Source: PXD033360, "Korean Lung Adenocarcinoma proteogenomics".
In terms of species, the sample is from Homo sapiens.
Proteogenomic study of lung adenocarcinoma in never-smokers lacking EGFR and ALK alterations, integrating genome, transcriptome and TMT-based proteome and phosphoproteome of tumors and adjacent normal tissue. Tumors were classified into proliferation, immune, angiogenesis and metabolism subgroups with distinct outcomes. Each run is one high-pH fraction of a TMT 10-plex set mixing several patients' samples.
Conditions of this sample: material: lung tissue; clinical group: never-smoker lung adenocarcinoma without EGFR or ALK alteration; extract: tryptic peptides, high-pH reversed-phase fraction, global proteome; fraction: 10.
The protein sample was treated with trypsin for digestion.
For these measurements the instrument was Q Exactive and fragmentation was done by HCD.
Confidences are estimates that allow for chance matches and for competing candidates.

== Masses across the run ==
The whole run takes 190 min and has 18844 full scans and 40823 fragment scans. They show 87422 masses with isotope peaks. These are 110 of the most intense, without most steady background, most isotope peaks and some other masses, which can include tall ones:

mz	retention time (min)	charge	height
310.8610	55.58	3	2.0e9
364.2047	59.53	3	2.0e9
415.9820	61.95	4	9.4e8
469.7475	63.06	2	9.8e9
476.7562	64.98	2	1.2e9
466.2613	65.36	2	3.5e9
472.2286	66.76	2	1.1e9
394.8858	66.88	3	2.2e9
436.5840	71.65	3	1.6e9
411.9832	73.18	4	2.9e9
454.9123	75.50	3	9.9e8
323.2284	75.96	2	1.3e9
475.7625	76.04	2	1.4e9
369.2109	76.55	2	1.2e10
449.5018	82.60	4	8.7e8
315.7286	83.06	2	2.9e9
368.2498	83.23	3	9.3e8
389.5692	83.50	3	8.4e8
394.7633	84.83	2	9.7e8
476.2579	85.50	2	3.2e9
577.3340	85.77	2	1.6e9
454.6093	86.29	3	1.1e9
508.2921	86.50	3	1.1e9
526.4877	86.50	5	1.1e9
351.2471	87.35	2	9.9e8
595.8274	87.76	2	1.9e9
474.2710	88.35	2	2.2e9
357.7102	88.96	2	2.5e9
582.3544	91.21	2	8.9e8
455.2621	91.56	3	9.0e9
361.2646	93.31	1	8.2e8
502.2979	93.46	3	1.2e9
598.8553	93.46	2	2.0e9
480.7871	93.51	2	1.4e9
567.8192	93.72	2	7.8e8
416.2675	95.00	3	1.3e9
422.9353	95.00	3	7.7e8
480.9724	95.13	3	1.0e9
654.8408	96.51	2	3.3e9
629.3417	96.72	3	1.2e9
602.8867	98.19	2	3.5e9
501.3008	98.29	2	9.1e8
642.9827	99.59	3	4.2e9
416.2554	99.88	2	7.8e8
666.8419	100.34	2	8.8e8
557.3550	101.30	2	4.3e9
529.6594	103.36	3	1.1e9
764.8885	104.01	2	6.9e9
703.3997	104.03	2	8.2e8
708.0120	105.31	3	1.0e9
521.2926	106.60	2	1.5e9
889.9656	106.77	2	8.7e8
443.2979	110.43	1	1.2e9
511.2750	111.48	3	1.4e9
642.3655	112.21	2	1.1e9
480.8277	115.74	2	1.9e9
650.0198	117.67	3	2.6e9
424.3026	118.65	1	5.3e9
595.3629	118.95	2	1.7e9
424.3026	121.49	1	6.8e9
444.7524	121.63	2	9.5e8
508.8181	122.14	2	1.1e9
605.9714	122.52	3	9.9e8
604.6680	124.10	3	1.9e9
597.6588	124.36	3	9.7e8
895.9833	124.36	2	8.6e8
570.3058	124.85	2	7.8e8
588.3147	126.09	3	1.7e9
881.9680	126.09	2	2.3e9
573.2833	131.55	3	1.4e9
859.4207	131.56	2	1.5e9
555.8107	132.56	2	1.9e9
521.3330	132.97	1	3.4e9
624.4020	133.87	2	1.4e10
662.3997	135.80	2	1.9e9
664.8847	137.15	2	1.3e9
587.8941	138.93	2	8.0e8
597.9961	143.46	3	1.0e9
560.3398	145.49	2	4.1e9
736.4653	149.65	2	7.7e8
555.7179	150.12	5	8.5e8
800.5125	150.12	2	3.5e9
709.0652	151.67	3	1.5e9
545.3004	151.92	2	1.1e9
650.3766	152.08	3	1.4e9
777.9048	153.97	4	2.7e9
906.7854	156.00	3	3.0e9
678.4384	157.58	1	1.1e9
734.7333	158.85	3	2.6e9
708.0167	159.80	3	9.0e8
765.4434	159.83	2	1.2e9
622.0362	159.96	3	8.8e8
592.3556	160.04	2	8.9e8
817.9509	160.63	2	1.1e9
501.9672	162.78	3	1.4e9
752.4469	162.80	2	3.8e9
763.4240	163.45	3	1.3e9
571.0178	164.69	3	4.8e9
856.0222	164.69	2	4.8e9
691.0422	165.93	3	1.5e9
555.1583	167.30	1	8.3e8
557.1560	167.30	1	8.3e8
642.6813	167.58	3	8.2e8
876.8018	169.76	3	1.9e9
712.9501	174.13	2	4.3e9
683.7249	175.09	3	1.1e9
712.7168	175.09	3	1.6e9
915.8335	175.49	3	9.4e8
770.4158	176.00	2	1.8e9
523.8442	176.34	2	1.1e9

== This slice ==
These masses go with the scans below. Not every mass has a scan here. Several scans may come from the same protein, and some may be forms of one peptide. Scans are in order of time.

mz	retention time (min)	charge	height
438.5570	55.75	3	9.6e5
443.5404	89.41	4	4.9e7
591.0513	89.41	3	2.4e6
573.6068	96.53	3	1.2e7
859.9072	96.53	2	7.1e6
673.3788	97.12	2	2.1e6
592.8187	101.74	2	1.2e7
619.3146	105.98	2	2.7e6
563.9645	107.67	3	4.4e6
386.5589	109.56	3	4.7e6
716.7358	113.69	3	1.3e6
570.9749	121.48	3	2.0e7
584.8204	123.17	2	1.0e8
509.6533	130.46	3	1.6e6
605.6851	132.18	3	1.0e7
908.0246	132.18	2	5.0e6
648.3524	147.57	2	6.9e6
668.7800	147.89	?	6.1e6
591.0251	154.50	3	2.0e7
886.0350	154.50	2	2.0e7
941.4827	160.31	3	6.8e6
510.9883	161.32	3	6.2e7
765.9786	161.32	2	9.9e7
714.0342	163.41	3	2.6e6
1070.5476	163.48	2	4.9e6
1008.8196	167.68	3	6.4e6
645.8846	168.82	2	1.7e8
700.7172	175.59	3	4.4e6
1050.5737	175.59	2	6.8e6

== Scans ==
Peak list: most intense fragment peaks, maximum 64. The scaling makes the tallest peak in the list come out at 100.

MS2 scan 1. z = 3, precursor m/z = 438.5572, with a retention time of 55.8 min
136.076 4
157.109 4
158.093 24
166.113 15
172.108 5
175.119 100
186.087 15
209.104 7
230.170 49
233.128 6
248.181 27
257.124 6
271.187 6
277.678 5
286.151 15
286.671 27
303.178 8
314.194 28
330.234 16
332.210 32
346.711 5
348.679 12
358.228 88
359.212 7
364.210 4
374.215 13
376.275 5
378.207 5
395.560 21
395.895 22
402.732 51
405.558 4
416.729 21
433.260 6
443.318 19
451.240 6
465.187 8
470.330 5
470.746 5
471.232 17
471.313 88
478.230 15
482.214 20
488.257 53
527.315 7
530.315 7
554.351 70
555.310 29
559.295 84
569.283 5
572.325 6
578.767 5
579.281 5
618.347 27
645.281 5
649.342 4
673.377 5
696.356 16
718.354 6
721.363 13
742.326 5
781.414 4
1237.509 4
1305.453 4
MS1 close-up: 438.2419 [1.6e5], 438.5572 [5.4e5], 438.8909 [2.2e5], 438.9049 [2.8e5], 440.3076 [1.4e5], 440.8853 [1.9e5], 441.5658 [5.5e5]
Proposed sequence: [TMT6plex]-EGRPYC[Trioxidation]RR
Probability correct: 0.90
Close rivals: nothing close
Interpreted peaks: 136.076 (imm(Y)) | 157.109 (y1-H2O) | 158.093 (y1-NH3) | 166.113 (y2++) | 175.119 (y1) | 230.170 (tag ion) | 286.671 (b3++) | 314.194 (y2-NH3) | 359.212 (b1) | 416.729 (b5++) | 465.187 (y3-NH3) | 478.230 (y7++) | 482.214 (y3) | 555.310 (b3-NH3) | 645.281 (y4) | 742.326 (y5)

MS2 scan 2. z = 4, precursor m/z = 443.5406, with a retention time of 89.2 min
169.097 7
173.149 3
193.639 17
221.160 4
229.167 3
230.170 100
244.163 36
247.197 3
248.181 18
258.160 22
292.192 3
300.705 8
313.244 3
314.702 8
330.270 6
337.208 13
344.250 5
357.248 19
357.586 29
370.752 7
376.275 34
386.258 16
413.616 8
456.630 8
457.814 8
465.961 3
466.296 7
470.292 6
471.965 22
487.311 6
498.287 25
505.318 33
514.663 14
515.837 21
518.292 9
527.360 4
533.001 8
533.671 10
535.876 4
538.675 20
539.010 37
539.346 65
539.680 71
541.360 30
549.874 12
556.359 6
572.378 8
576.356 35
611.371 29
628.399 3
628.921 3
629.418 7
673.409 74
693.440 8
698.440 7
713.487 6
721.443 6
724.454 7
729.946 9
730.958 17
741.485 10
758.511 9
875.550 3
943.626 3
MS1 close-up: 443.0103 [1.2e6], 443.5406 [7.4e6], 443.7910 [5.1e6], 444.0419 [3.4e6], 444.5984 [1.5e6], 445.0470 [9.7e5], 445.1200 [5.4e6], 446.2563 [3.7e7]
Proposed sequence: [TMT6plex]-REIIK[TMT6plex]PAEK[TMT6plex]
Probability correct: 0.99
Close rivals: nothing close
Interpreted peaks: 193.639 (b1++) | 230.170 (tag ion) | 258.160 (b2++) | 314.702 (b3++) | 337.208 (y4++) | 376.275 (y1) | 465.961 (b8+++) | 487.311 (y2-H2O) | 498.287 (b2-NH3) | 505.318 (y2) | 515.837 (y5++) | 541.360 (b5-NH3++) | 549.874 (b5++) | 572.378 (y6++) | 576.356 (y3) | 611.371 (b3-NH3) | 628.399 (b3) | 628.921 (y7++) | 673.409 (y4) | 693.440 (y8++) | 698.440 (b8++) | 713.487 (a4) | 724.454 (b4-NH3) | 741.485 (b4)

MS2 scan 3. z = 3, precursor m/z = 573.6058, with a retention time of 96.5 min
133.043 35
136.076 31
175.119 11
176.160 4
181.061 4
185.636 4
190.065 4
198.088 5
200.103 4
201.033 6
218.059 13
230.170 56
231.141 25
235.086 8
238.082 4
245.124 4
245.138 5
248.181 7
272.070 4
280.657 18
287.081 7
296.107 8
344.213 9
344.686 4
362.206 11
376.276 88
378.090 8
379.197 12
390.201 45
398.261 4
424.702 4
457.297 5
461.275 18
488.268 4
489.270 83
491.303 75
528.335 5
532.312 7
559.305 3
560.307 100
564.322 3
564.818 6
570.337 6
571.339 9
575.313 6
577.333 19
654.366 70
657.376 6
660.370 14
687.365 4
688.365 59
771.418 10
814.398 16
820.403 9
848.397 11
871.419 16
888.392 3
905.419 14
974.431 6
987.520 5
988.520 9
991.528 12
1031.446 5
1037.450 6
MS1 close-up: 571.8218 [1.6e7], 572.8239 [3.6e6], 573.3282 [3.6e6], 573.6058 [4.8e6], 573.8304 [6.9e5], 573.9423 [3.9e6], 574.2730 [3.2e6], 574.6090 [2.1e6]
Proposed sequence: [TMT6plex]-C[Carbamidomethyl]VAQC[Carbamidomethyl]GC[Carbamidomethyl]YDK[TMT6plex]
Probability correct: 0.99
Close rivals: nothing close
Interpreted peaks: 133.043 (imm(C(cam))) | 136.076 (imm(Y)) | 190.065 (internal C[Carbamidomethyl]G-CO) | 200.103 (internal AQ) | 218.059 (internal C[Carbamidomethyl]G) | 230.170 (tag ion) | 362.206 (a1) | 376.276 (y1) | 378.090 (internal C[Carbamidomethyl]GC[Carbamidomethyl]) | 390.201 (b1) | 461.275 (a2) | 489.270 (b2) | 491.303 (y2) | 532.312 (a3) | 560.307 (b3) | 654.366 (y3) | 660.370 (a4) | 688.365 (b4) | 814.398 (y4) | 820.403 (a5) | 848.397 (b5) | 871.419 (y5) | 888.392 (b6-NH3) | 905.419 (b6) | 1031.446 (y6)

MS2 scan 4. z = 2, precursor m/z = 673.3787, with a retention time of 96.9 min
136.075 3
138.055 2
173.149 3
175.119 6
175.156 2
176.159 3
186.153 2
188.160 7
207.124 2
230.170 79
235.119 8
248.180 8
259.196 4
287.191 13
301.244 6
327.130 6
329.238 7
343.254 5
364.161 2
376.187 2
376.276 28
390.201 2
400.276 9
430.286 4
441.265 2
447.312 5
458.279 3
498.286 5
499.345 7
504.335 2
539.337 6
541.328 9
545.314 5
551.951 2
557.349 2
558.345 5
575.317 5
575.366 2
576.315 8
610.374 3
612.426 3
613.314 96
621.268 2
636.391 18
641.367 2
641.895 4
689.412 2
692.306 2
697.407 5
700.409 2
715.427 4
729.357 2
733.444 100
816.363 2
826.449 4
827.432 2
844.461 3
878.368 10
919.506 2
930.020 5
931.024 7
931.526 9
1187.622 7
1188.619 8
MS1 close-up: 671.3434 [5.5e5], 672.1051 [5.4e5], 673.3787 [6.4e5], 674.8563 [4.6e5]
Proposed sequence: [TMT6plex]-GPGGDPPYK[TMT6plex]
Probability correct: 0.99
Close rivals: nothing close
Interpreted peaks: 136.075 (imm(Y)) | 230.170 (tag ion) | 259.196 (a1) | 287.191 (b1) | 327.130 (internal PGGD) | 376.276 (y1) | 441.265 (b3) | 498.286 (b4) | 539.337 (y2) | 613.314 (b5) | 636.391 (y3) | 733.444 (y4)

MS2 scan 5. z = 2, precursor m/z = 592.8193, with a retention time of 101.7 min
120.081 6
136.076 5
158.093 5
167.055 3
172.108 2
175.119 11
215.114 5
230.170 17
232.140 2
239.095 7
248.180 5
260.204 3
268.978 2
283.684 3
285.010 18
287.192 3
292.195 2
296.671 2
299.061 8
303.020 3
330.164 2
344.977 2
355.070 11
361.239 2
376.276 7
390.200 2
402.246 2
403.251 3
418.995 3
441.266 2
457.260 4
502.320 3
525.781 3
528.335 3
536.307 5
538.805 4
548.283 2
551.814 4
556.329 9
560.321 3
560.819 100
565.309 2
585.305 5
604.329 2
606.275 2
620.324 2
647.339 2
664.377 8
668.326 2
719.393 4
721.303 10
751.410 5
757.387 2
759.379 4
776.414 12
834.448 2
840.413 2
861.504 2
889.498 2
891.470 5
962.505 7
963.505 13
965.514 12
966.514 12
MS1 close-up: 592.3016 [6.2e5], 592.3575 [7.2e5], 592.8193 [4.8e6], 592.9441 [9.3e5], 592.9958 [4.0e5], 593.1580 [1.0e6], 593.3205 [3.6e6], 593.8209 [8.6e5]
Proposed sequence: [TMT6plex]-GM[Oxidation]SVYGLGR
Probability correct: 0.90
Close rivals: nothing close
Interpreted peaks: 136.076 (imm(Y)) | 158.093 (y1-NH3) | 175.119 (y1) | 215.114 (y2-NH3) | 230.170 (tag ion) | 232.140 (y2) | 287.192 (b1) | 402.246 (y4) | 457.260 (b3-CH4SO) | 548.283 (y5-NH3) | 556.329 (b4-CH4SO) | 560.819 (prec-CH4SO++) | 565.309 (y5) | 620.324 (b4) | 664.377 (y6) | 719.393 (b5-CH4SO) | 751.410 (y7) | 776.414 (b6-CH4SO) | 834.448 (y8-CH4SO) | 840.413 (b6) | 889.498 (b7-CH4SO)

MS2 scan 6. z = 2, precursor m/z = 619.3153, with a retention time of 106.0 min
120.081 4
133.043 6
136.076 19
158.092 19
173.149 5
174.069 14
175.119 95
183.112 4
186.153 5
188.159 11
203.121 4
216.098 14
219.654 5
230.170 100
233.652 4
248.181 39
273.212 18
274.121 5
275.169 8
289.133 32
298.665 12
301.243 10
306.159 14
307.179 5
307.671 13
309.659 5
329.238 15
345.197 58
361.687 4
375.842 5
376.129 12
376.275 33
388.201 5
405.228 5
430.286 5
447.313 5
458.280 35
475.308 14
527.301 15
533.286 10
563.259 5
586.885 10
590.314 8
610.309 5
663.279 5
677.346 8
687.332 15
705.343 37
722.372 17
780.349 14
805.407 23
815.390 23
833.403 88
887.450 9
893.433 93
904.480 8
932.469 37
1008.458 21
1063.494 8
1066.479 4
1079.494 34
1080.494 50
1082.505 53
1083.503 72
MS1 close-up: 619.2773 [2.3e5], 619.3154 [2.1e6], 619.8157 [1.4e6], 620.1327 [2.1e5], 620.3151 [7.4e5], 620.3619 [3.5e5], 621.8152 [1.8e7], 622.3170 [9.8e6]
Proposed sequence: [TMT6plex]-DLC[Carbamidomethyl]SQVMR
Probability correct: 0.99
Close rivals: nothing close
Interpreted peaks: 133.043 (imm(C(cam))) | 158.092 (y1-NH3) | 175.119 (y1) | 216.098 (internal SQ) | 230.170 (tag ion) | 274.121 (internal LC[Carbamidomethyl]) | 289.133 (y2-NH3) | 306.159 (y2) | 345.197 (b1) | 376.129 (internal C[Carbamidomethyl]SQ) | 388.201 (y3-NH3) | 405.228 (y3) | 430.286 (a2) | 458.280 (b2) | 533.286 (y4) | 590.314 (a3) | 610.309 (prec-H2O++) | 677.346 (a4) | 687.332 (b4-H2O) | 705.343 (b4) | 780.349 (y6) | 805.407 (a5) | 815.390 (b5-H2O) | 833.403 (b5) | 893.433 (y7) | 904.480 (a6) | 932.469 (b6)

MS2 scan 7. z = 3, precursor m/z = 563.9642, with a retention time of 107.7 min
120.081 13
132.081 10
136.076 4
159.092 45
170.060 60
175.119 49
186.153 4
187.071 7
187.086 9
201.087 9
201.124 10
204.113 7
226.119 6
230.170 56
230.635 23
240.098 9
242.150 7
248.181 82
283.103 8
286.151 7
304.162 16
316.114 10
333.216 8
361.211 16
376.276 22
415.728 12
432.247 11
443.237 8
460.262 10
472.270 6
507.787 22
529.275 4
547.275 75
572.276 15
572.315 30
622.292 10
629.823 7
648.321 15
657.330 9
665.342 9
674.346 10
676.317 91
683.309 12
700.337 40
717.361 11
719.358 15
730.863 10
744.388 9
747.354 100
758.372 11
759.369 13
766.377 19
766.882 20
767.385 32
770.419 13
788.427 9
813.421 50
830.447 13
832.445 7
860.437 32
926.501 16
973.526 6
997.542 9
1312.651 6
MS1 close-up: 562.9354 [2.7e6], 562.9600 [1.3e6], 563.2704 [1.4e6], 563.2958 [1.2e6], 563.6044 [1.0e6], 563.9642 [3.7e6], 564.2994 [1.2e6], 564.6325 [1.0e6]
Proposed sequence: [TMT6plex]-MADEAILQERER
Probability correct: 0.99
Close rivals: nothing close
Interpreted peaks: 175.119 (y1) | 187.071 (internal AD) | 201.087 (internal EA) | 230.170 (tag ion) | 230.635 (y3++) | 242.150 (internal LQ) | 286.151 (y2-H2O) | 304.162 (y2) | 316.114 (internal ADE) | 333.216 (a1) | 361.211 (b1) | 415.728 (y6++) | 432.247 (b2) | 443.237 (y3-NH3) | 460.262 (y3) | 472.270 (y7++) | 507.787 (y8++) | 547.275 (b3) | 572.276 (y4-NH3) | 572.315 (y9++) | 629.823 (y10++) | 648.321 (a4) | 665.342 (y11++) | 676.317 (b4) | 700.337 (y5-NH3) | 717.361 (y5) | 719.358 (a5) | 747.354 (b5) | 813.421 (y6-NH3) | 830.447 (y6) | 832.445 (a6) | 860.437 (b6) | 926.501 (y7-NH3) | 973.526 (b7) | 997.542 (y8-NH3) | 1312.651 (y11-NH3)

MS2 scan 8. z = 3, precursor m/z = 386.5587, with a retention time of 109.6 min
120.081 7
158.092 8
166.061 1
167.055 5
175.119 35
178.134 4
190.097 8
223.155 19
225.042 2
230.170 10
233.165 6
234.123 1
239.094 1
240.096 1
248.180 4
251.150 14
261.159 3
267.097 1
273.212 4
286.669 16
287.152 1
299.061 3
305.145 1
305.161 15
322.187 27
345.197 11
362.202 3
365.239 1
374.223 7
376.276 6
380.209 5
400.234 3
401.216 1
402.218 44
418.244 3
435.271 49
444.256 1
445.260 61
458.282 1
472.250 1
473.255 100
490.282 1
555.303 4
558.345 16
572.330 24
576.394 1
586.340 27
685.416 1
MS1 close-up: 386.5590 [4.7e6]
Proposed sequence: [TMT6plex]-N[Deamidated]GAIHIFR
Probability correct: 0.99
Close rivals: nothing close
Interpreted peaks: 120.081 (imm(F)) | 158.092 (y1-NH3) | 175.119 (y1) | 223.155 (internal IH-CO) | 230.170 (tag ion) | 233.165 (internal IF-CO) | 251.150 (internal IH) | 261.159 (internal IF) | 286.669 (y4++) | 305.161 (y2-NH3) | 322.187 (y2) | 345.197 (b1) | 362.202 (b5++) | 374.223 (a2) | 402.218 (b2) | 418.244 (y3-NH3) | 435.271 (y3) | 445.260 (a3) | 473.255 (b3) | 555.303 (y4-NH3) | 558.345 (a4) | 572.330 (y4) | 586.340 (b4) | 685.416 (y5)

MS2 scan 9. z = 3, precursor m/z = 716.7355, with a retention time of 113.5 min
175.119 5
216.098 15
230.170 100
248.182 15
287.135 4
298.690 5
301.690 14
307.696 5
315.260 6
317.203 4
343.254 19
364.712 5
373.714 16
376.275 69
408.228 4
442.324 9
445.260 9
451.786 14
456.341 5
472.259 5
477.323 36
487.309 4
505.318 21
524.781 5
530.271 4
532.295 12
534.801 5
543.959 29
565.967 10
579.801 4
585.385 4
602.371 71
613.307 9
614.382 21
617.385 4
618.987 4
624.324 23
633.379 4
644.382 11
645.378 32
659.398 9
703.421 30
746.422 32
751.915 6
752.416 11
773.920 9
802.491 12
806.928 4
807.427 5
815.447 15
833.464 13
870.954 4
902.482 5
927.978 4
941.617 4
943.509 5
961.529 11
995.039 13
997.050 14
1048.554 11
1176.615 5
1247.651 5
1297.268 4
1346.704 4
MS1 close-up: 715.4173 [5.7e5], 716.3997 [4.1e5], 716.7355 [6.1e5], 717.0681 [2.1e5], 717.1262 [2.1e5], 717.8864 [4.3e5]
Proposed sequence: [TMT6plex]-SQSLTSQSQAVVTPEK[TMT6plex]
Probability correct: 0.99
Close rivals: nothing close
Interpreted peaks: 216.098 (internal QS) | 230.170 (tag ion) | 287.135 (internal SQA) | 301.690 (y3++) | 317.203 (b1) | 376.275 (y1) | 445.260 (b2) | 487.309 (y2-H2O) | 505.318 (y2) | 532.295 (b3) | 602.371 (y3) | 617.385 (a4) | 645.378 (b4) | 703.421 (y4) | 746.422 (b5) | 752.416 (y12++) | 802.491 (y5) | 815.447 (b6-H2O) | 833.464 (b6) | 943.509 (b7-H2O) | 961.529 (b7) | 1048.554 (b8) | 1176.615 (b9) | 1247.651 (b10) | 1346.704 (b11)

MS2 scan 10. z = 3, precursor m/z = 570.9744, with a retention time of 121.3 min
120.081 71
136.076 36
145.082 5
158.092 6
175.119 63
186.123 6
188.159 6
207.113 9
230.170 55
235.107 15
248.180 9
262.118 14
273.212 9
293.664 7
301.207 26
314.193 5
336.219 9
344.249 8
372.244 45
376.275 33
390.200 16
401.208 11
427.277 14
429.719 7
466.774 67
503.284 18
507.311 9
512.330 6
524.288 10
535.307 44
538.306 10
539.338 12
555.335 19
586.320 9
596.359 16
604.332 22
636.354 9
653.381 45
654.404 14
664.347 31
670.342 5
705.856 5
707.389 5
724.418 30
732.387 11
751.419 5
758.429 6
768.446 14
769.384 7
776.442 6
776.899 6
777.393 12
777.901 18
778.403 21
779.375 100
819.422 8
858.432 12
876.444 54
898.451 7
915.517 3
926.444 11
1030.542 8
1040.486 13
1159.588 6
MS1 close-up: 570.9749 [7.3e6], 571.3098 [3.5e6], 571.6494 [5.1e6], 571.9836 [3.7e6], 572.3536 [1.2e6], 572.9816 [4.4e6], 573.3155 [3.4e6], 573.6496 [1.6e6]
Proposed sequence: [TMT6plex]-AAYEDFNVQLRR
Probability correct: 0.99
Close rivals: nothing close
Interpreted peaks: 120.081 (imm(F)) | 136.076 (imm(Y)) | 158.092 (y1-NH3) | 175.119 (y1) | 207.113 (internal AY-CO) | 230.170 (tag ion) | 235.107 (internal AY) | 262.118 (internal FN) | 273.212 (a1) | 301.207 (b1) | 314.193 (y2-NH3) | 336.219 (y5++) | 344.249 (a2) | 372.244 (b2) | 427.277 (y3-NH3) | 466.774 (y7++) | 507.311 (a3) | 524.288 (y8++) | 535.307 (b3) | 555.335 (y4-NH3) | 636.354 (a4) | 654.404 (y5-NH3) | 664.347 (b4) | 670.342 (y10++) | 705.856 (y11++) | 768.446 (y6-NH3) | 779.375 (b5) | 898.451 (a6) | 915.517 (y7-NH3) | 926.444 (b6) | 1030.542 (y8-NH3) | 1040.486 (b7) | 1159.588 (y9-NH3)

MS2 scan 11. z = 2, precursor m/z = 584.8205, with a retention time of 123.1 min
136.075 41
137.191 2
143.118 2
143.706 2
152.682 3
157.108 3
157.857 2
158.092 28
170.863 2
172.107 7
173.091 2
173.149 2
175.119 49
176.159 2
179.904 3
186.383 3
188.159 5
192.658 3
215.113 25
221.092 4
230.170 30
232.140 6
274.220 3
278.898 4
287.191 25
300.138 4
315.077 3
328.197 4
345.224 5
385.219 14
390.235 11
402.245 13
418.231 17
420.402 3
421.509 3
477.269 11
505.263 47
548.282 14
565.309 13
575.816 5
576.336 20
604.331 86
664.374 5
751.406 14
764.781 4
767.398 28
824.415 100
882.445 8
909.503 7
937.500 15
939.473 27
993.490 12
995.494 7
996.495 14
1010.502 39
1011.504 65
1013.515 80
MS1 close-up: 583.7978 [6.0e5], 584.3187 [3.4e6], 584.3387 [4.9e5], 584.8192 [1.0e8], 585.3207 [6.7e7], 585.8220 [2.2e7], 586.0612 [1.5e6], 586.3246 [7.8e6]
Relative to scan 5, this peptide measures about 16.00 Da lighter. The peaks in common include that scan's b1, y1, y2, y4, y5, y6 and y7. Moved by the same mass: scan 5's b4 to 604.331, b6 to 824.415.
Proposed sequence: [TMT6plex]-GMSVYGLGR
Probability correct: 0.99
Close rivals: nothing close
Interpreted peaks: 136.075 (imm(Y)) | 157.108 (y1-H2O) | 158.092 (y1-NH3) | 175.119 (y1) | 215.113 (y2-NH3) | 221.092 (internal YG) | 230.170 (tag ion) | 232.140 (y2) | 287.191 (b1) | 328.197 (y3-NH3) | 345.224 (y3) | 385.219 (y4-NH3) | 390.235 (a2) | 402.245 (y4) | 418.231 (b2) | 477.269 (a3) | 505.263 (b3) | 548.282 (y5-NH3) | 565.309 (y5) | 575.816 (prec-H2O++) | 576.336 (a4) | 604.331 (b4) | 664.374 (y6) | 751.406 (y7) | 767.398 (b5) | 824.415 (b6) | 882.445 (y8) | 909.503 (a7) | 937.500 (b7)

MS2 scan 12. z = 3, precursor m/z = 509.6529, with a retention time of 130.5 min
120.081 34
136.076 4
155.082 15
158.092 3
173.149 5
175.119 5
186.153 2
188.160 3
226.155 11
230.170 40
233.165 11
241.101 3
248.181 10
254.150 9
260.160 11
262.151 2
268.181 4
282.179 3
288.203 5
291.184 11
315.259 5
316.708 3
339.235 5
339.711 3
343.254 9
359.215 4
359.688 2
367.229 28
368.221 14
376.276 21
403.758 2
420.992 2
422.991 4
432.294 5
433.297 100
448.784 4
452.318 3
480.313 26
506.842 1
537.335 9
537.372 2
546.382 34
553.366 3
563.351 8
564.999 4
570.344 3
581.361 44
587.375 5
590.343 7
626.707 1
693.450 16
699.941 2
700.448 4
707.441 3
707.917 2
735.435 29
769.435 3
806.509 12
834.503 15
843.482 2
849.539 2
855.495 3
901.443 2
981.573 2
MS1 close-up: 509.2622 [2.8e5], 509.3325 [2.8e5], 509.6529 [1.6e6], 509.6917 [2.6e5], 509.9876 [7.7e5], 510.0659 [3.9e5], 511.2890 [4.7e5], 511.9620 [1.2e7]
Proposed sequence: [TMT6plex]-HLTPGVFIGK[TMT6plex]
Probability correct: 0.99
Close rivals: nothing close
Interpreted peaks: 120.081 (imm(F)) | 155.082 (internal PG) | 230.170 (tag ion) | 254.150 (internal PGV) | 282.179 (b3-H2O++) | 291.184 (b3++) | 339.235 (a1) | 339.711 (b4++) | 359.215 (b5-H2O++) | 367.229 (b1) | 368.221 (b5++) | 376.276 (y1) | 433.297 (y2) | 452.318 (a2) | 480.313 (b2) | 546.382 (y3) | 553.366 (a3) | 563.351 (b3-H2O) | 581.361 (b3) | 693.450 (y4) | 707.441 (a5) | 735.435 (b5) | 806.509 (a6) | 834.503 (b6) | 849.539 (y6) | 981.573 (b7)

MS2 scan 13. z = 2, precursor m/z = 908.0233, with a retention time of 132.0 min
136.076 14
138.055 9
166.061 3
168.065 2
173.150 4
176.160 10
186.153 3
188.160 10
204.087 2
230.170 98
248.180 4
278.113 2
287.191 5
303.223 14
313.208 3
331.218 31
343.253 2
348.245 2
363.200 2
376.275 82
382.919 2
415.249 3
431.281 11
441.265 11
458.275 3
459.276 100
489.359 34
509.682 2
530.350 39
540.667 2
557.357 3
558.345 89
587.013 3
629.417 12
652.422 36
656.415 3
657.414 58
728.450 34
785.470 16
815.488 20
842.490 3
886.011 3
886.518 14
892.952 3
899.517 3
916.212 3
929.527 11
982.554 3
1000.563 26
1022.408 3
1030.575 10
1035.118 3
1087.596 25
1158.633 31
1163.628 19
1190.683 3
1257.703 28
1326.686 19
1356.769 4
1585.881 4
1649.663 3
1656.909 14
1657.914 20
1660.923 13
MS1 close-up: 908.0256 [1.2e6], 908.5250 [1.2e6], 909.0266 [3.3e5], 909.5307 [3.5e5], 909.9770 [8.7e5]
Proposed sequence: [TMT6plex]-TQVVAGTNYYIK[TMT6plex]
Probability correct: 0.99
Close rivals: nothing close
Interpreted peaks: 136.076 (imm(Y)) | 230.170 (tag ion) | 278.113 (internal NY) | 303.223 (a1) | 331.218 (b1) | 376.275 (y1) | 431.281 (a2) | 441.265 (b2-H2O) | 459.276 (b2) | 489.359 (y2) | 530.350 (a3) | 558.345 (b3) | 629.417 (a4) | 652.422 (y3) | 657.414 (b4) | 728.450 (b5) | 785.470 (b6) | 815.488 (y4) | 886.518 (b7) | 899.517 (prec-NH3++) | 929.527 (y5) | 982.554 (b8-H2O) | 1000.563 (b8) | 1030.575 (y6) | 1087.596 (y7) | 1158.633 (y8) | 1163.628 (b9) | 1257.703 (y9) | 1326.686 (b10) | 1356.769 (y10)

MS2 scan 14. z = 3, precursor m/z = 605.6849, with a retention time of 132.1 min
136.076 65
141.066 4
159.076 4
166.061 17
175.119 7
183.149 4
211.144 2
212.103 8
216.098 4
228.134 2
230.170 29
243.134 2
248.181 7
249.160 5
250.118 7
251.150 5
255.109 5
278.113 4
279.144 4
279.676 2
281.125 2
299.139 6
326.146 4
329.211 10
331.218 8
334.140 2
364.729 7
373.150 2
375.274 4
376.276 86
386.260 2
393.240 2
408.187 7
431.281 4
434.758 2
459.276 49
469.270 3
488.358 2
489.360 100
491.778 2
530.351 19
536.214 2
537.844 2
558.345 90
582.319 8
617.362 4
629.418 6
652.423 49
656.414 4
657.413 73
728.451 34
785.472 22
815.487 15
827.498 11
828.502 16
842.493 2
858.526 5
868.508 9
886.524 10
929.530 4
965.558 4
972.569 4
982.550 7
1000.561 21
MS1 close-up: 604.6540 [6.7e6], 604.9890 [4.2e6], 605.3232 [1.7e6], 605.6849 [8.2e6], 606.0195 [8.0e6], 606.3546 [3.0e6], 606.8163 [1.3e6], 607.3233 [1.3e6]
The same neutral mass as scan 13, in a different charge state and at about the same time. Recurring here: that scan's b6, b7, b8, y1, y2, y3, y4 and y5.
Proposed sequence: [TMT6plex]-TQVVAGTNYYIK[TMT6plex]
Probability correct: 0.99
Close rivals: nothing close
Interpreted peaks: 136.076 (imm(Y)) | 141.066 (internal GT-H2O) | 159.076 (internal GT) | 216.098 (internal TN) | 228.134 (internal QV) | 230.170 (tag ion) | 250.118 (internal NY-CO) | 278.113 (internal NY) | 331.218 (b1) | 376.276 (y1) | 431.281 (a2) | 459.276 (b2) | 489.360 (y2) | 530.351 (a3) | 558.345 (b3) | 629.418 (a4) | 652.423 (y3) | 657.413 (b4) | 728.451 (b5) | 785.472 (b6) | 815.487 (y4) | 858.526 (a7) | 868.508 (b7-H2O) | 886.524 (b7) | 929.530 (y5) | 972.569 (a8) | 982.550 (b8-H2O) | 1000.561 (b8)

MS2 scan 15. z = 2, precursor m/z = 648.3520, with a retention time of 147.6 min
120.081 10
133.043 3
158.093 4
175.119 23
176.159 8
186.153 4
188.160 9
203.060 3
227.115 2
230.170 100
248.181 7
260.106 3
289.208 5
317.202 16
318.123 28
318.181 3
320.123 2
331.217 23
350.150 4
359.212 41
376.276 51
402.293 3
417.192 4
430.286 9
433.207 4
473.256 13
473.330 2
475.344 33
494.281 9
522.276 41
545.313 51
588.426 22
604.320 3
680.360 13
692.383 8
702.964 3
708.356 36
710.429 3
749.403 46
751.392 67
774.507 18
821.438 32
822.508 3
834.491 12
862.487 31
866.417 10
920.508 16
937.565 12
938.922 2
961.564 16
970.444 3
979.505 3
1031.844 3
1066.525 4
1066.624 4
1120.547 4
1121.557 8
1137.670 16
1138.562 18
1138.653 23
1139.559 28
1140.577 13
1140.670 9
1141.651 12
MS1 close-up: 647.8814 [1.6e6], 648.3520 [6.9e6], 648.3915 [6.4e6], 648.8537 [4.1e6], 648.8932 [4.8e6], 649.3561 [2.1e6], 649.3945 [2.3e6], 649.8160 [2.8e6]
Proposed sequence: [TMT6plex]-SLDFGLVC[Carbamidomethyl]R
Probability correct: 0.99
Close rivals: nothing close
Interpreted peaks: 120.081 (imm(F)) | 133.043 (imm(C(cam))) | 158.093 (y1-NH3) | 175.119 (y1) | 230.170 (tag ion) | 289.208 (a1) | 317.202 (b1) | 318.123 (y2-NH3) | 318.181 (internal FGL) | 320.123 (internal DFG) | 402.293 (a2) | 417.192 (y3-NH3) | 430.286 (b2) | 433.207 (internal LDFG) | 545.313 (b3) | 604.320 (y5) | 692.383 (b4) | 749.403 (b5) | 751.392 (y6) | 834.491 (a6) | 862.487 (b6) | 866.417 (y7) | 961.564 (b7) | 979.505 (y8)

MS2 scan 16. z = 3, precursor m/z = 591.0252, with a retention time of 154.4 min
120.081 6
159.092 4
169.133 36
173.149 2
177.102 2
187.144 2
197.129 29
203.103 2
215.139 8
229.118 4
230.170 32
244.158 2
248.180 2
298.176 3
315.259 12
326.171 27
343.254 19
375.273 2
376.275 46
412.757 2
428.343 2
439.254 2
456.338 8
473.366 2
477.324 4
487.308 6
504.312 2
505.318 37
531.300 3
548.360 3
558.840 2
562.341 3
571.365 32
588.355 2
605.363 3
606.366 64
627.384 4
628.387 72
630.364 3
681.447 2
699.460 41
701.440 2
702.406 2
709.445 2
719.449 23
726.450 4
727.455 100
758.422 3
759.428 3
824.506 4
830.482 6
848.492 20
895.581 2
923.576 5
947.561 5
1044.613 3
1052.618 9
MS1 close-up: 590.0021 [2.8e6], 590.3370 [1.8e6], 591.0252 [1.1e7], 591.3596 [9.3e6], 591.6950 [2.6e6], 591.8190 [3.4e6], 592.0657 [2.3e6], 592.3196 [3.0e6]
Proposed sequence: [TMT6plex]-IIDGVPVEITEK[TMT6plex]
Probability correct: 0.99
Close rivals: nothing close
Interpreted peaks: 169.133 (internal VP-CO) | 187.144 (internal IT-CO) | 197.129 (internal VP) | 215.139 (internal IT) | 229.118 (internal ID) | 230.170 (tag ion) | 244.158 (y2-H2O++) | 315.259 (a1) | 326.171 (internal PVE) | 343.254 (b1) | 376.275 (y1) | 428.343 (a2) | 439.254 (internal PVEI) | 456.338 (b2) | 487.308 (y2-H2O) | 505.318 (y2) | 571.365 (b3) | 588.355 (y3-H2O) | 606.366 (y3) | 628.387 (b4) | 699.460 (a5) | 701.440 (y4-H2O) | 709.445 (b5-H2O) | 719.449 (y4) | 727.455 (b5) | 824.506 (b6) | 830.482 (y5-H2O) | 848.492 (y5) | 895.581 (a7) | 923.576 (b7) | 947.561 (y6) | 1044.613 (y7) | 1052.618 (b8)

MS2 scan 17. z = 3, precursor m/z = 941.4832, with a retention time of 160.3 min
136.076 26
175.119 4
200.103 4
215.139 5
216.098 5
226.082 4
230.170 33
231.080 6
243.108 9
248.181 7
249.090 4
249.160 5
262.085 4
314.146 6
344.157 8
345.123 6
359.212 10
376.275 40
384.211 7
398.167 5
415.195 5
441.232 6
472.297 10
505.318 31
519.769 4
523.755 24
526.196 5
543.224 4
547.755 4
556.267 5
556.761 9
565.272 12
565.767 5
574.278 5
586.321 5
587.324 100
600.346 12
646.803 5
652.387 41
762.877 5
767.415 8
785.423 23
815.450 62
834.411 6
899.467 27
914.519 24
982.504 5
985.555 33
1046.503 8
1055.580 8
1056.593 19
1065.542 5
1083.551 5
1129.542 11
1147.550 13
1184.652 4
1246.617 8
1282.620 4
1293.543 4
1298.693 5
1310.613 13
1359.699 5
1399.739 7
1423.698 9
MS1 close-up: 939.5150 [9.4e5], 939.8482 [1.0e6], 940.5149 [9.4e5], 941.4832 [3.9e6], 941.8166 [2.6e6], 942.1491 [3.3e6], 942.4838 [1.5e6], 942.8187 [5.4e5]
Proposed sequence: [TMT6plex]-ELDPTNM[Oxidation]TYITNQAAVYFEK[TMT6plex]
Probability correct: 0.99
Close rivals: nothing close
Interpreted peaks: 136.076 (imm(Y)) | 200.103 (internal QA) | 215.139 (internal IT) | 216.098 (internal TN) | 230.170 (tag ion) | 231.080 (internal M[Oxidation]T-H2O) | 243.108 (internal NQ) | 249.090 (internal M[Oxidation]T) | 262.085 (internal NM[Oxidation]) | 314.146 (internal NQA) | 344.157 (internal TNQ) | 359.212 (b1) | 376.275 (y1) | 415.195 (internal TNQA) | 472.297 (b2) | 505.318 (y2) | 526.196 (internal NM[Oxidation]TY) | 587.324 (b3) | 652.387 (y3) | 767.415 (b5-H2O) | 785.423 (b5) | 815.450 (y4) | 899.467 (b6) | 914.519 (y5) | 982.504 (b7-CH4SO) | 985.555 (y6) | 1046.503 (b7) | 1056.593 (y7) | 1083.551 (b8-CH4SO) | 1129.542 (b8-H2O) | 1147.550 (b8) | 1184.652 (y8) | 1246.617 (b9-CH4SO) | 1282.620 (a9) | 1298.693 (y9) | 1310.613 (b9) | 1359.699 (b10-CH4SO) | 1399.739 (y10) | 1423.698 (b10)

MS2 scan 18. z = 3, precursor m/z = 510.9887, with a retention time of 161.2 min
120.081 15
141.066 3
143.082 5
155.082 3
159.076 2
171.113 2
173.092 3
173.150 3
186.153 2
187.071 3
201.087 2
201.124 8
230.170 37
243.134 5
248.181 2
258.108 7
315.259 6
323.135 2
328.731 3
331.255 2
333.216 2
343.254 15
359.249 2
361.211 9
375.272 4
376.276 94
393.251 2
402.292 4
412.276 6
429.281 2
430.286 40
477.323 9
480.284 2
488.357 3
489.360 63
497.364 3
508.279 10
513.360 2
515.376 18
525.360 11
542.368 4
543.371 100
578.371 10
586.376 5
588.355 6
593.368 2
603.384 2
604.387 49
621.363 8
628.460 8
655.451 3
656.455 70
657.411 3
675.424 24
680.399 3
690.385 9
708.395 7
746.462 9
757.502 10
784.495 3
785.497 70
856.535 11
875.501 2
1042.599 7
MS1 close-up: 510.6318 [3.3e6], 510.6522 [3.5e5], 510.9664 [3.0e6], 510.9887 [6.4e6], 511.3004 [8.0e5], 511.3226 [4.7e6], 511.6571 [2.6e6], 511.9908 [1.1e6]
Proposed sequence: [TMT6plex]-LSLLEAADLK[TMT6plex]
Probability correct: 0.99
Close rivals: nothing close
Interpreted peaks: 143.082 (internal AA) | 159.076 (internal AD-CO) | 173.092 (internal EA-CO) | 187.071 (internal AD) | 201.087 (internal EA) | 201.124 (internal SL) | 230.170 (tag ion) | 243.134 (internal LE) | 258.108 (internal AAD) | 315.259 (a1) | 343.254 (b1) | 359.249 (y1-NH3) | 376.276 (y1) | 402.292 (a2) | 412.276 (b2-H2O) | 430.286 (b2) | 489.360 (y2) | 515.376 (a3) | 525.360 (b3-H2O) | 543.371 (b3) | 586.376 (y3-H2O) | 604.387 (y3) | 628.460 (a4) | 656.455 (b4) | 657.411 (y4-H2O) | 675.424 (y4) | 746.462 (y5) | 757.502 (a5) | 785.497 (b5) | 856.535 (b6) | 875.501 (y6) | 1042.599 (b8)

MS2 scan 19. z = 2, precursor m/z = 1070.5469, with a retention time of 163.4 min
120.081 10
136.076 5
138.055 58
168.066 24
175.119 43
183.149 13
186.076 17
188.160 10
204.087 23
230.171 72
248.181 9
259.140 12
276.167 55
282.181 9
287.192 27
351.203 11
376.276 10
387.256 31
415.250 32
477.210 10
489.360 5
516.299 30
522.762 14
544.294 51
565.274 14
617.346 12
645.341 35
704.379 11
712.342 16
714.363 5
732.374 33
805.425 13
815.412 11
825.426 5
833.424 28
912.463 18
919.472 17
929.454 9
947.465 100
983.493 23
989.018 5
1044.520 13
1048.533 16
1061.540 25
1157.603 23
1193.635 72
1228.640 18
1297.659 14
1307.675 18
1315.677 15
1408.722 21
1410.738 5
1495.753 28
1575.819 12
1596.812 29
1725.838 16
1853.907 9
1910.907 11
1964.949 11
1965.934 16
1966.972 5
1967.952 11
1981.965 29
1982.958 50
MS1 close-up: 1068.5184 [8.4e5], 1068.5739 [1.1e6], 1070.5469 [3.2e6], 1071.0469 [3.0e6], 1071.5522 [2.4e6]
Proposed sequence: [TMT6plex]-GQETSTNPIASIFAW[Dioxidation]TR
Probability correct: 0.90
Close rivals: nothing close
Interpreted peaks: 120.081 (imm(F)) | 175.119 (y1) | 230.171 (tag ion) | 259.140 (y2-NH3) | 276.167 (y2) | 282.181 (internal PIA) | 287.192 (b1) | 387.256 (a2) | 415.250 (b2) | 477.210 (y3-NH3) | 516.299 (a3) | 544.294 (b3) | 565.274 (y4) | 617.346 (a4) | 645.341 (b4) | 704.379 (a5) | 712.342 (y5) | 714.363 (b5-H2O) | 732.374 (b5) | 805.425 (a6) | 815.412 (b6-H2O) | 825.426 (y6) | 833.424 (b6) | 912.463 (y7) | 919.472 (a7) | 929.454 (b7-H2O) | 947.465 (b7) | 983.493 (y8) | 1044.520 (b8) | 1061.540 (prec-H2O++) | 1157.603 (b9) | 1193.635 (y10) | 1228.640 (b10) | 1297.659 (b11-H2O) | 1307.675 (y11) | 1315.677 (b11) | 1408.722 (y12) | 1410.738 (b12-H2O) | 1495.753 (y13) | 1575.819 (b13) | 1596.812 (y14) | 1725.838 (y15) | 1853.907 (y16)

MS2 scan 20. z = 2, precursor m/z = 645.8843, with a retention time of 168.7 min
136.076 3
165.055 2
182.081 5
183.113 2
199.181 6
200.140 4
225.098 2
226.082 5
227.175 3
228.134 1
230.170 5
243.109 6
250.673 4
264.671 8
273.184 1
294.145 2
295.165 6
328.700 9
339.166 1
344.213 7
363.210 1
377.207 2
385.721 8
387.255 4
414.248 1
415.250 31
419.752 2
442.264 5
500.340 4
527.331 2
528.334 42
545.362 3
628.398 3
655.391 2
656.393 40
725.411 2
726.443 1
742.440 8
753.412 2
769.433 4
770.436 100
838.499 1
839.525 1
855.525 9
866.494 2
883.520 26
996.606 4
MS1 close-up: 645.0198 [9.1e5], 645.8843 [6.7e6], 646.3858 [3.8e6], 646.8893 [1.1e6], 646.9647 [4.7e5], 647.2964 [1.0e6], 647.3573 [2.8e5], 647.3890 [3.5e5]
Proposed sequence: [TMT6plex]-NALQNIILY
Probability correct: 0.99
Close rivals: nothing close
Interpreted peaks: 136.076 (imm(Y)) | 182.081 (y1) | 199.181 (internal II-CO) | 200.140 (internal NI-CO) | 227.175 (internal II) | 228.134 (internal NI) | 230.170 (tag ion) | 243.109 (internal QN) | 295.165 (y2) | 344.213 (b1) | 387.255 (a2) | 415.250 (b2) | 500.340 (a3) | 528.334 (b3) | 628.398 (a4) | 656.393 (b4) | 742.440 (a5) | 753.412 (b5-NH3) | 770.436 (b5) | 855.525 (a6) | 866.494 (b6-NH3) | 883.520 (b6) | 996.606 (b7)

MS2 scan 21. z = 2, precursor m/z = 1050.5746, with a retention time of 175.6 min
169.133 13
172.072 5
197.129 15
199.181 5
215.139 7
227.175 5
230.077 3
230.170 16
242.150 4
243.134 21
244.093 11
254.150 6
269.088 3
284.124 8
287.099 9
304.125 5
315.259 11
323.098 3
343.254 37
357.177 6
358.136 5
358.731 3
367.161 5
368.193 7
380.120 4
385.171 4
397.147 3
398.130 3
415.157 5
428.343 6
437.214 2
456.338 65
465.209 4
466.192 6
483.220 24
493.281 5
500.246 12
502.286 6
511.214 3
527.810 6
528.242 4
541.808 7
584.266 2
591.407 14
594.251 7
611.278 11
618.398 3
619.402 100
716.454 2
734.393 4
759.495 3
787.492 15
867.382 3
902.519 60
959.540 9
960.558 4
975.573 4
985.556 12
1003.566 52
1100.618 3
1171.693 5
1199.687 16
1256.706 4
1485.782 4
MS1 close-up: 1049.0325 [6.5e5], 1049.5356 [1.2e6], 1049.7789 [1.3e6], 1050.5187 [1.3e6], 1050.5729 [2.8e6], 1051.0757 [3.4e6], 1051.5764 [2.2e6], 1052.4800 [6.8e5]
Proposed sequence: [TMT6plex]-LLYPADTPVGNDQLLEI
Probability correct: 0.99
Close rivals: nothing close
Interpreted peaks: 169.133 (internal PV-CO) | 172.072 (internal GN) | 197.129 (internal PV) | 199.181 (internal LL-CO) | 227.175 (internal LL) | 230.077 (internal ND) | 230.170 (tag ion) | 242.150 (internal QL) | 243.134 (y2-H2O) | 244.093 (internal DQ) | 254.150 (internal PVG) | 284.124 (internal PAD) | 287.099 (internal GND) | 315.259 (a1) | 343.254 (b1) | 357.177 (internal DQL) | 358.136 (internal NDQ) | 368.193 (internal PVGN) | 385.171 (internal PADT) | 415.157 (internal GNDQ) | 428.343 (a2) | 456.338 (b2) | 483.220 (internal PVGND) | 591.407 (a3) | 611.278 (internal PVGNDQ) | 619.402 (b3) | 716.454 (b4) | 759.495 (a5) | 787.492 (b5) | 902.519 (b6) | 975.573 (a7) | 985.556 (b7-H2O) | 1003.566 (b7) | 1100.618 (b8) | 1171.693 (a9) | 1199.687 (b9) | 1256.706 (b10) | 1485.782 (b12)

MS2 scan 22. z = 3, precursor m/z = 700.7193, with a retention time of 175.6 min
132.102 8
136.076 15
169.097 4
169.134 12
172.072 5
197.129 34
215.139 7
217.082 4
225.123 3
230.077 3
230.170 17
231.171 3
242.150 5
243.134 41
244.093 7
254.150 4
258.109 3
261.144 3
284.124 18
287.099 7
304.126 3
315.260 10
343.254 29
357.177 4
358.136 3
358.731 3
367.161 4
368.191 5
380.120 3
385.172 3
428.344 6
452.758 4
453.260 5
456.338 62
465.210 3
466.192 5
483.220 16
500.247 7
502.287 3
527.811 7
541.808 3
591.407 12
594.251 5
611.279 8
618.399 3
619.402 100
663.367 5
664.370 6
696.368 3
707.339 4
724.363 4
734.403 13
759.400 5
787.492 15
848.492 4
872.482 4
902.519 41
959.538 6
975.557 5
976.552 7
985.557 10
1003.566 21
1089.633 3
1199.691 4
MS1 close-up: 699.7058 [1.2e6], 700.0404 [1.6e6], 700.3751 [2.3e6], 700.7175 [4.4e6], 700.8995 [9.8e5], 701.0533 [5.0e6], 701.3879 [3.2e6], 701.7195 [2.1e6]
Same neutral mass as scan 21, in a different charge state and at about the same time. The peaks in common include that scan's b1, b2, b3, b5, b6, b7 and b9.
Proposed sequence: [TMT6plex]-LLYPADTPVGNDQLLEI
Probability correct: 0.99
Close rivals: nothing close
Interpreted peaks: 132.102 (y1) | 136.076 (imm(Y)) | 169.097 (internal PA) | 169.134 (internal PV-CO) | 172.072 (internal GN) | 197.129 (internal PV) | 217.082 (internal DT) | 230.077 (internal ND) | 230.170 (tag ion) | 242.150 (internal QL) | 243.134 (y2-H2O) | 244.093 (internal DQ) | 254.150 (internal PVG) | 261.144 (y2) | 284.124 (internal PAD) | 287.099 (internal GND) | 315.260 (a1) | 343.254 (b1) | 357.177 (internal DQL) | 358.136 (internal NDQ) | 368.191 (internal PVGN) | 385.172 (internal PADT) | 428.344 (a2) | 456.338 (b2) | 483.220 (internal PVGND) | 591.407 (a3) | 611.279 (internal PVGNDQ) | 619.402 (b3) | 787.492 (b5) | 902.519 (b6) | 985.557 (b7-H2O) | 1003.566 (b7) | 1199.691 (b9)

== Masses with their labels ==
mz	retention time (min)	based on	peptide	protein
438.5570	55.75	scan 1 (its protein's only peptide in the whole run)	[TMT6plex]-EGRPYC[Trioxidation]RR	TGFB1I1 (rests on one peptide)
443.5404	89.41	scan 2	[TMT6plex]-REIIK[TMT6plex]PAEK[TMT6plex]	POSTN
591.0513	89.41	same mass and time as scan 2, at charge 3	[TMT6plex]-REIIK[TMT6plex]PAEK[TMT6plex]	POSTN
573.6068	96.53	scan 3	[TMT6plex]-C[Carbamidomethyl]VAQC[Carbamidomethyl]GC[Carbamidomethyl]YDK[TMT6plex]	MUC5B
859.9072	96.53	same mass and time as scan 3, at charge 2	[TMT6plex]-C[Carbamidomethyl]VAQC[Carbamidomethyl]GC[Carbamidomethyl]YDK[TMT6plex]	MUC5B
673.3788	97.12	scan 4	[TMT6plex]-GPGGDPPYK[TMT6plex]	MUC5B
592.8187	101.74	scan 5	[TMT6plex]-GM[Oxidation]SVYGLGR	CNN3
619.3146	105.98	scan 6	[TMT6plex]-DLC[Carbamidomethyl]SQVMR	DDX54
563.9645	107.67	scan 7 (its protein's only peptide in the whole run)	[TMT6plex]-MADEAILQERER	NCOA5 (rests on one peptide)
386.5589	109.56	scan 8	[TMT6plex]-N[Deamidated]GAIHIFR	POSTN
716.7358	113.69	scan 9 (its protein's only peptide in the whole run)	[TMT6plex]-SQSLTSQSQAVVTPEK[TMT6plex]	ARAP2 (rests on one peptide)
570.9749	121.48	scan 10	[TMT6plex]-AAYEDFNVQLRR	MUC5B
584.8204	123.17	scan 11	[TMT6plex]-GMSVYGLGR	CNN3
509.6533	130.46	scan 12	[TMT6plex]-HLTPGVFIGK[TMT6plex]	POSTN
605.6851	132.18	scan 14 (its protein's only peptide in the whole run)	[TMT6plex]-TQVVAGTNYYIK[TMT6plex]	CSTA (rests on one peptide)
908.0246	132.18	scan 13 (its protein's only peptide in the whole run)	[TMT6plex]-TQVVAGTNYYIK[TMT6plex]	CSTA (rests on one peptide)
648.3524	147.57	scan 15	[TMT6plex]-SLDFGLVC[Carbamidomethyl]R	MUC5B
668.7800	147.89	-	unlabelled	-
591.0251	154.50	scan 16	[TMT6plex]-IIDGVPVEITEK[TMT6plex]	POSTN
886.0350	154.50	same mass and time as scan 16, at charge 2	[TMT6plex]-IIDGVPVEITEK[TMT6plex]	POSTN
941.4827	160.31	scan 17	[TMT6plex]-ELDPTNM[Oxidation]TYITNQAAVYFEK[TMT6plex]	STIP1
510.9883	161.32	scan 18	[TMT6plex]-LSLLEAADLK[TMT6plex]	POSTN
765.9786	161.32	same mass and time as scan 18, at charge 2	[TMT6plex]-LSLLEAADLK[TMT6plex]	POSTN
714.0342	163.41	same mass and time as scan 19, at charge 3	[TMT6plex]-GQETSTNPIASIFAW[Dioxidation]TR	IDH1
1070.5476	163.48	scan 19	[TMT6plex]-GQETSTNPIASIFAW[Dioxidation]TR	IDH1
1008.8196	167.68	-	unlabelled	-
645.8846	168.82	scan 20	[TMT6plex]-NALQNIILY	POSTN
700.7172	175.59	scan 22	[TMT6plex]-LLYPADTPVGNDQLLEI	POSTN
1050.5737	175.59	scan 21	[TMT6plex]-LLYPADTPVGNDQLLEI	POSTN

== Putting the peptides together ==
- Scans 2, 8, 12, 16, 18, 20, 21 and 22: 7 peptides of Periostin (POSTN, Q15063). These scans cover residues 482-497, 513-522, 557-575, 627-643 and 736-747 of its 836 residues.
- Scans 3, 4, 10 and 15: 4 peptides of Mucin-5B (MUC5B, Q9HC84). These scans cover residues 109-120, 977-985, 1214-1223 and 2380-2388 of its 5762 residues.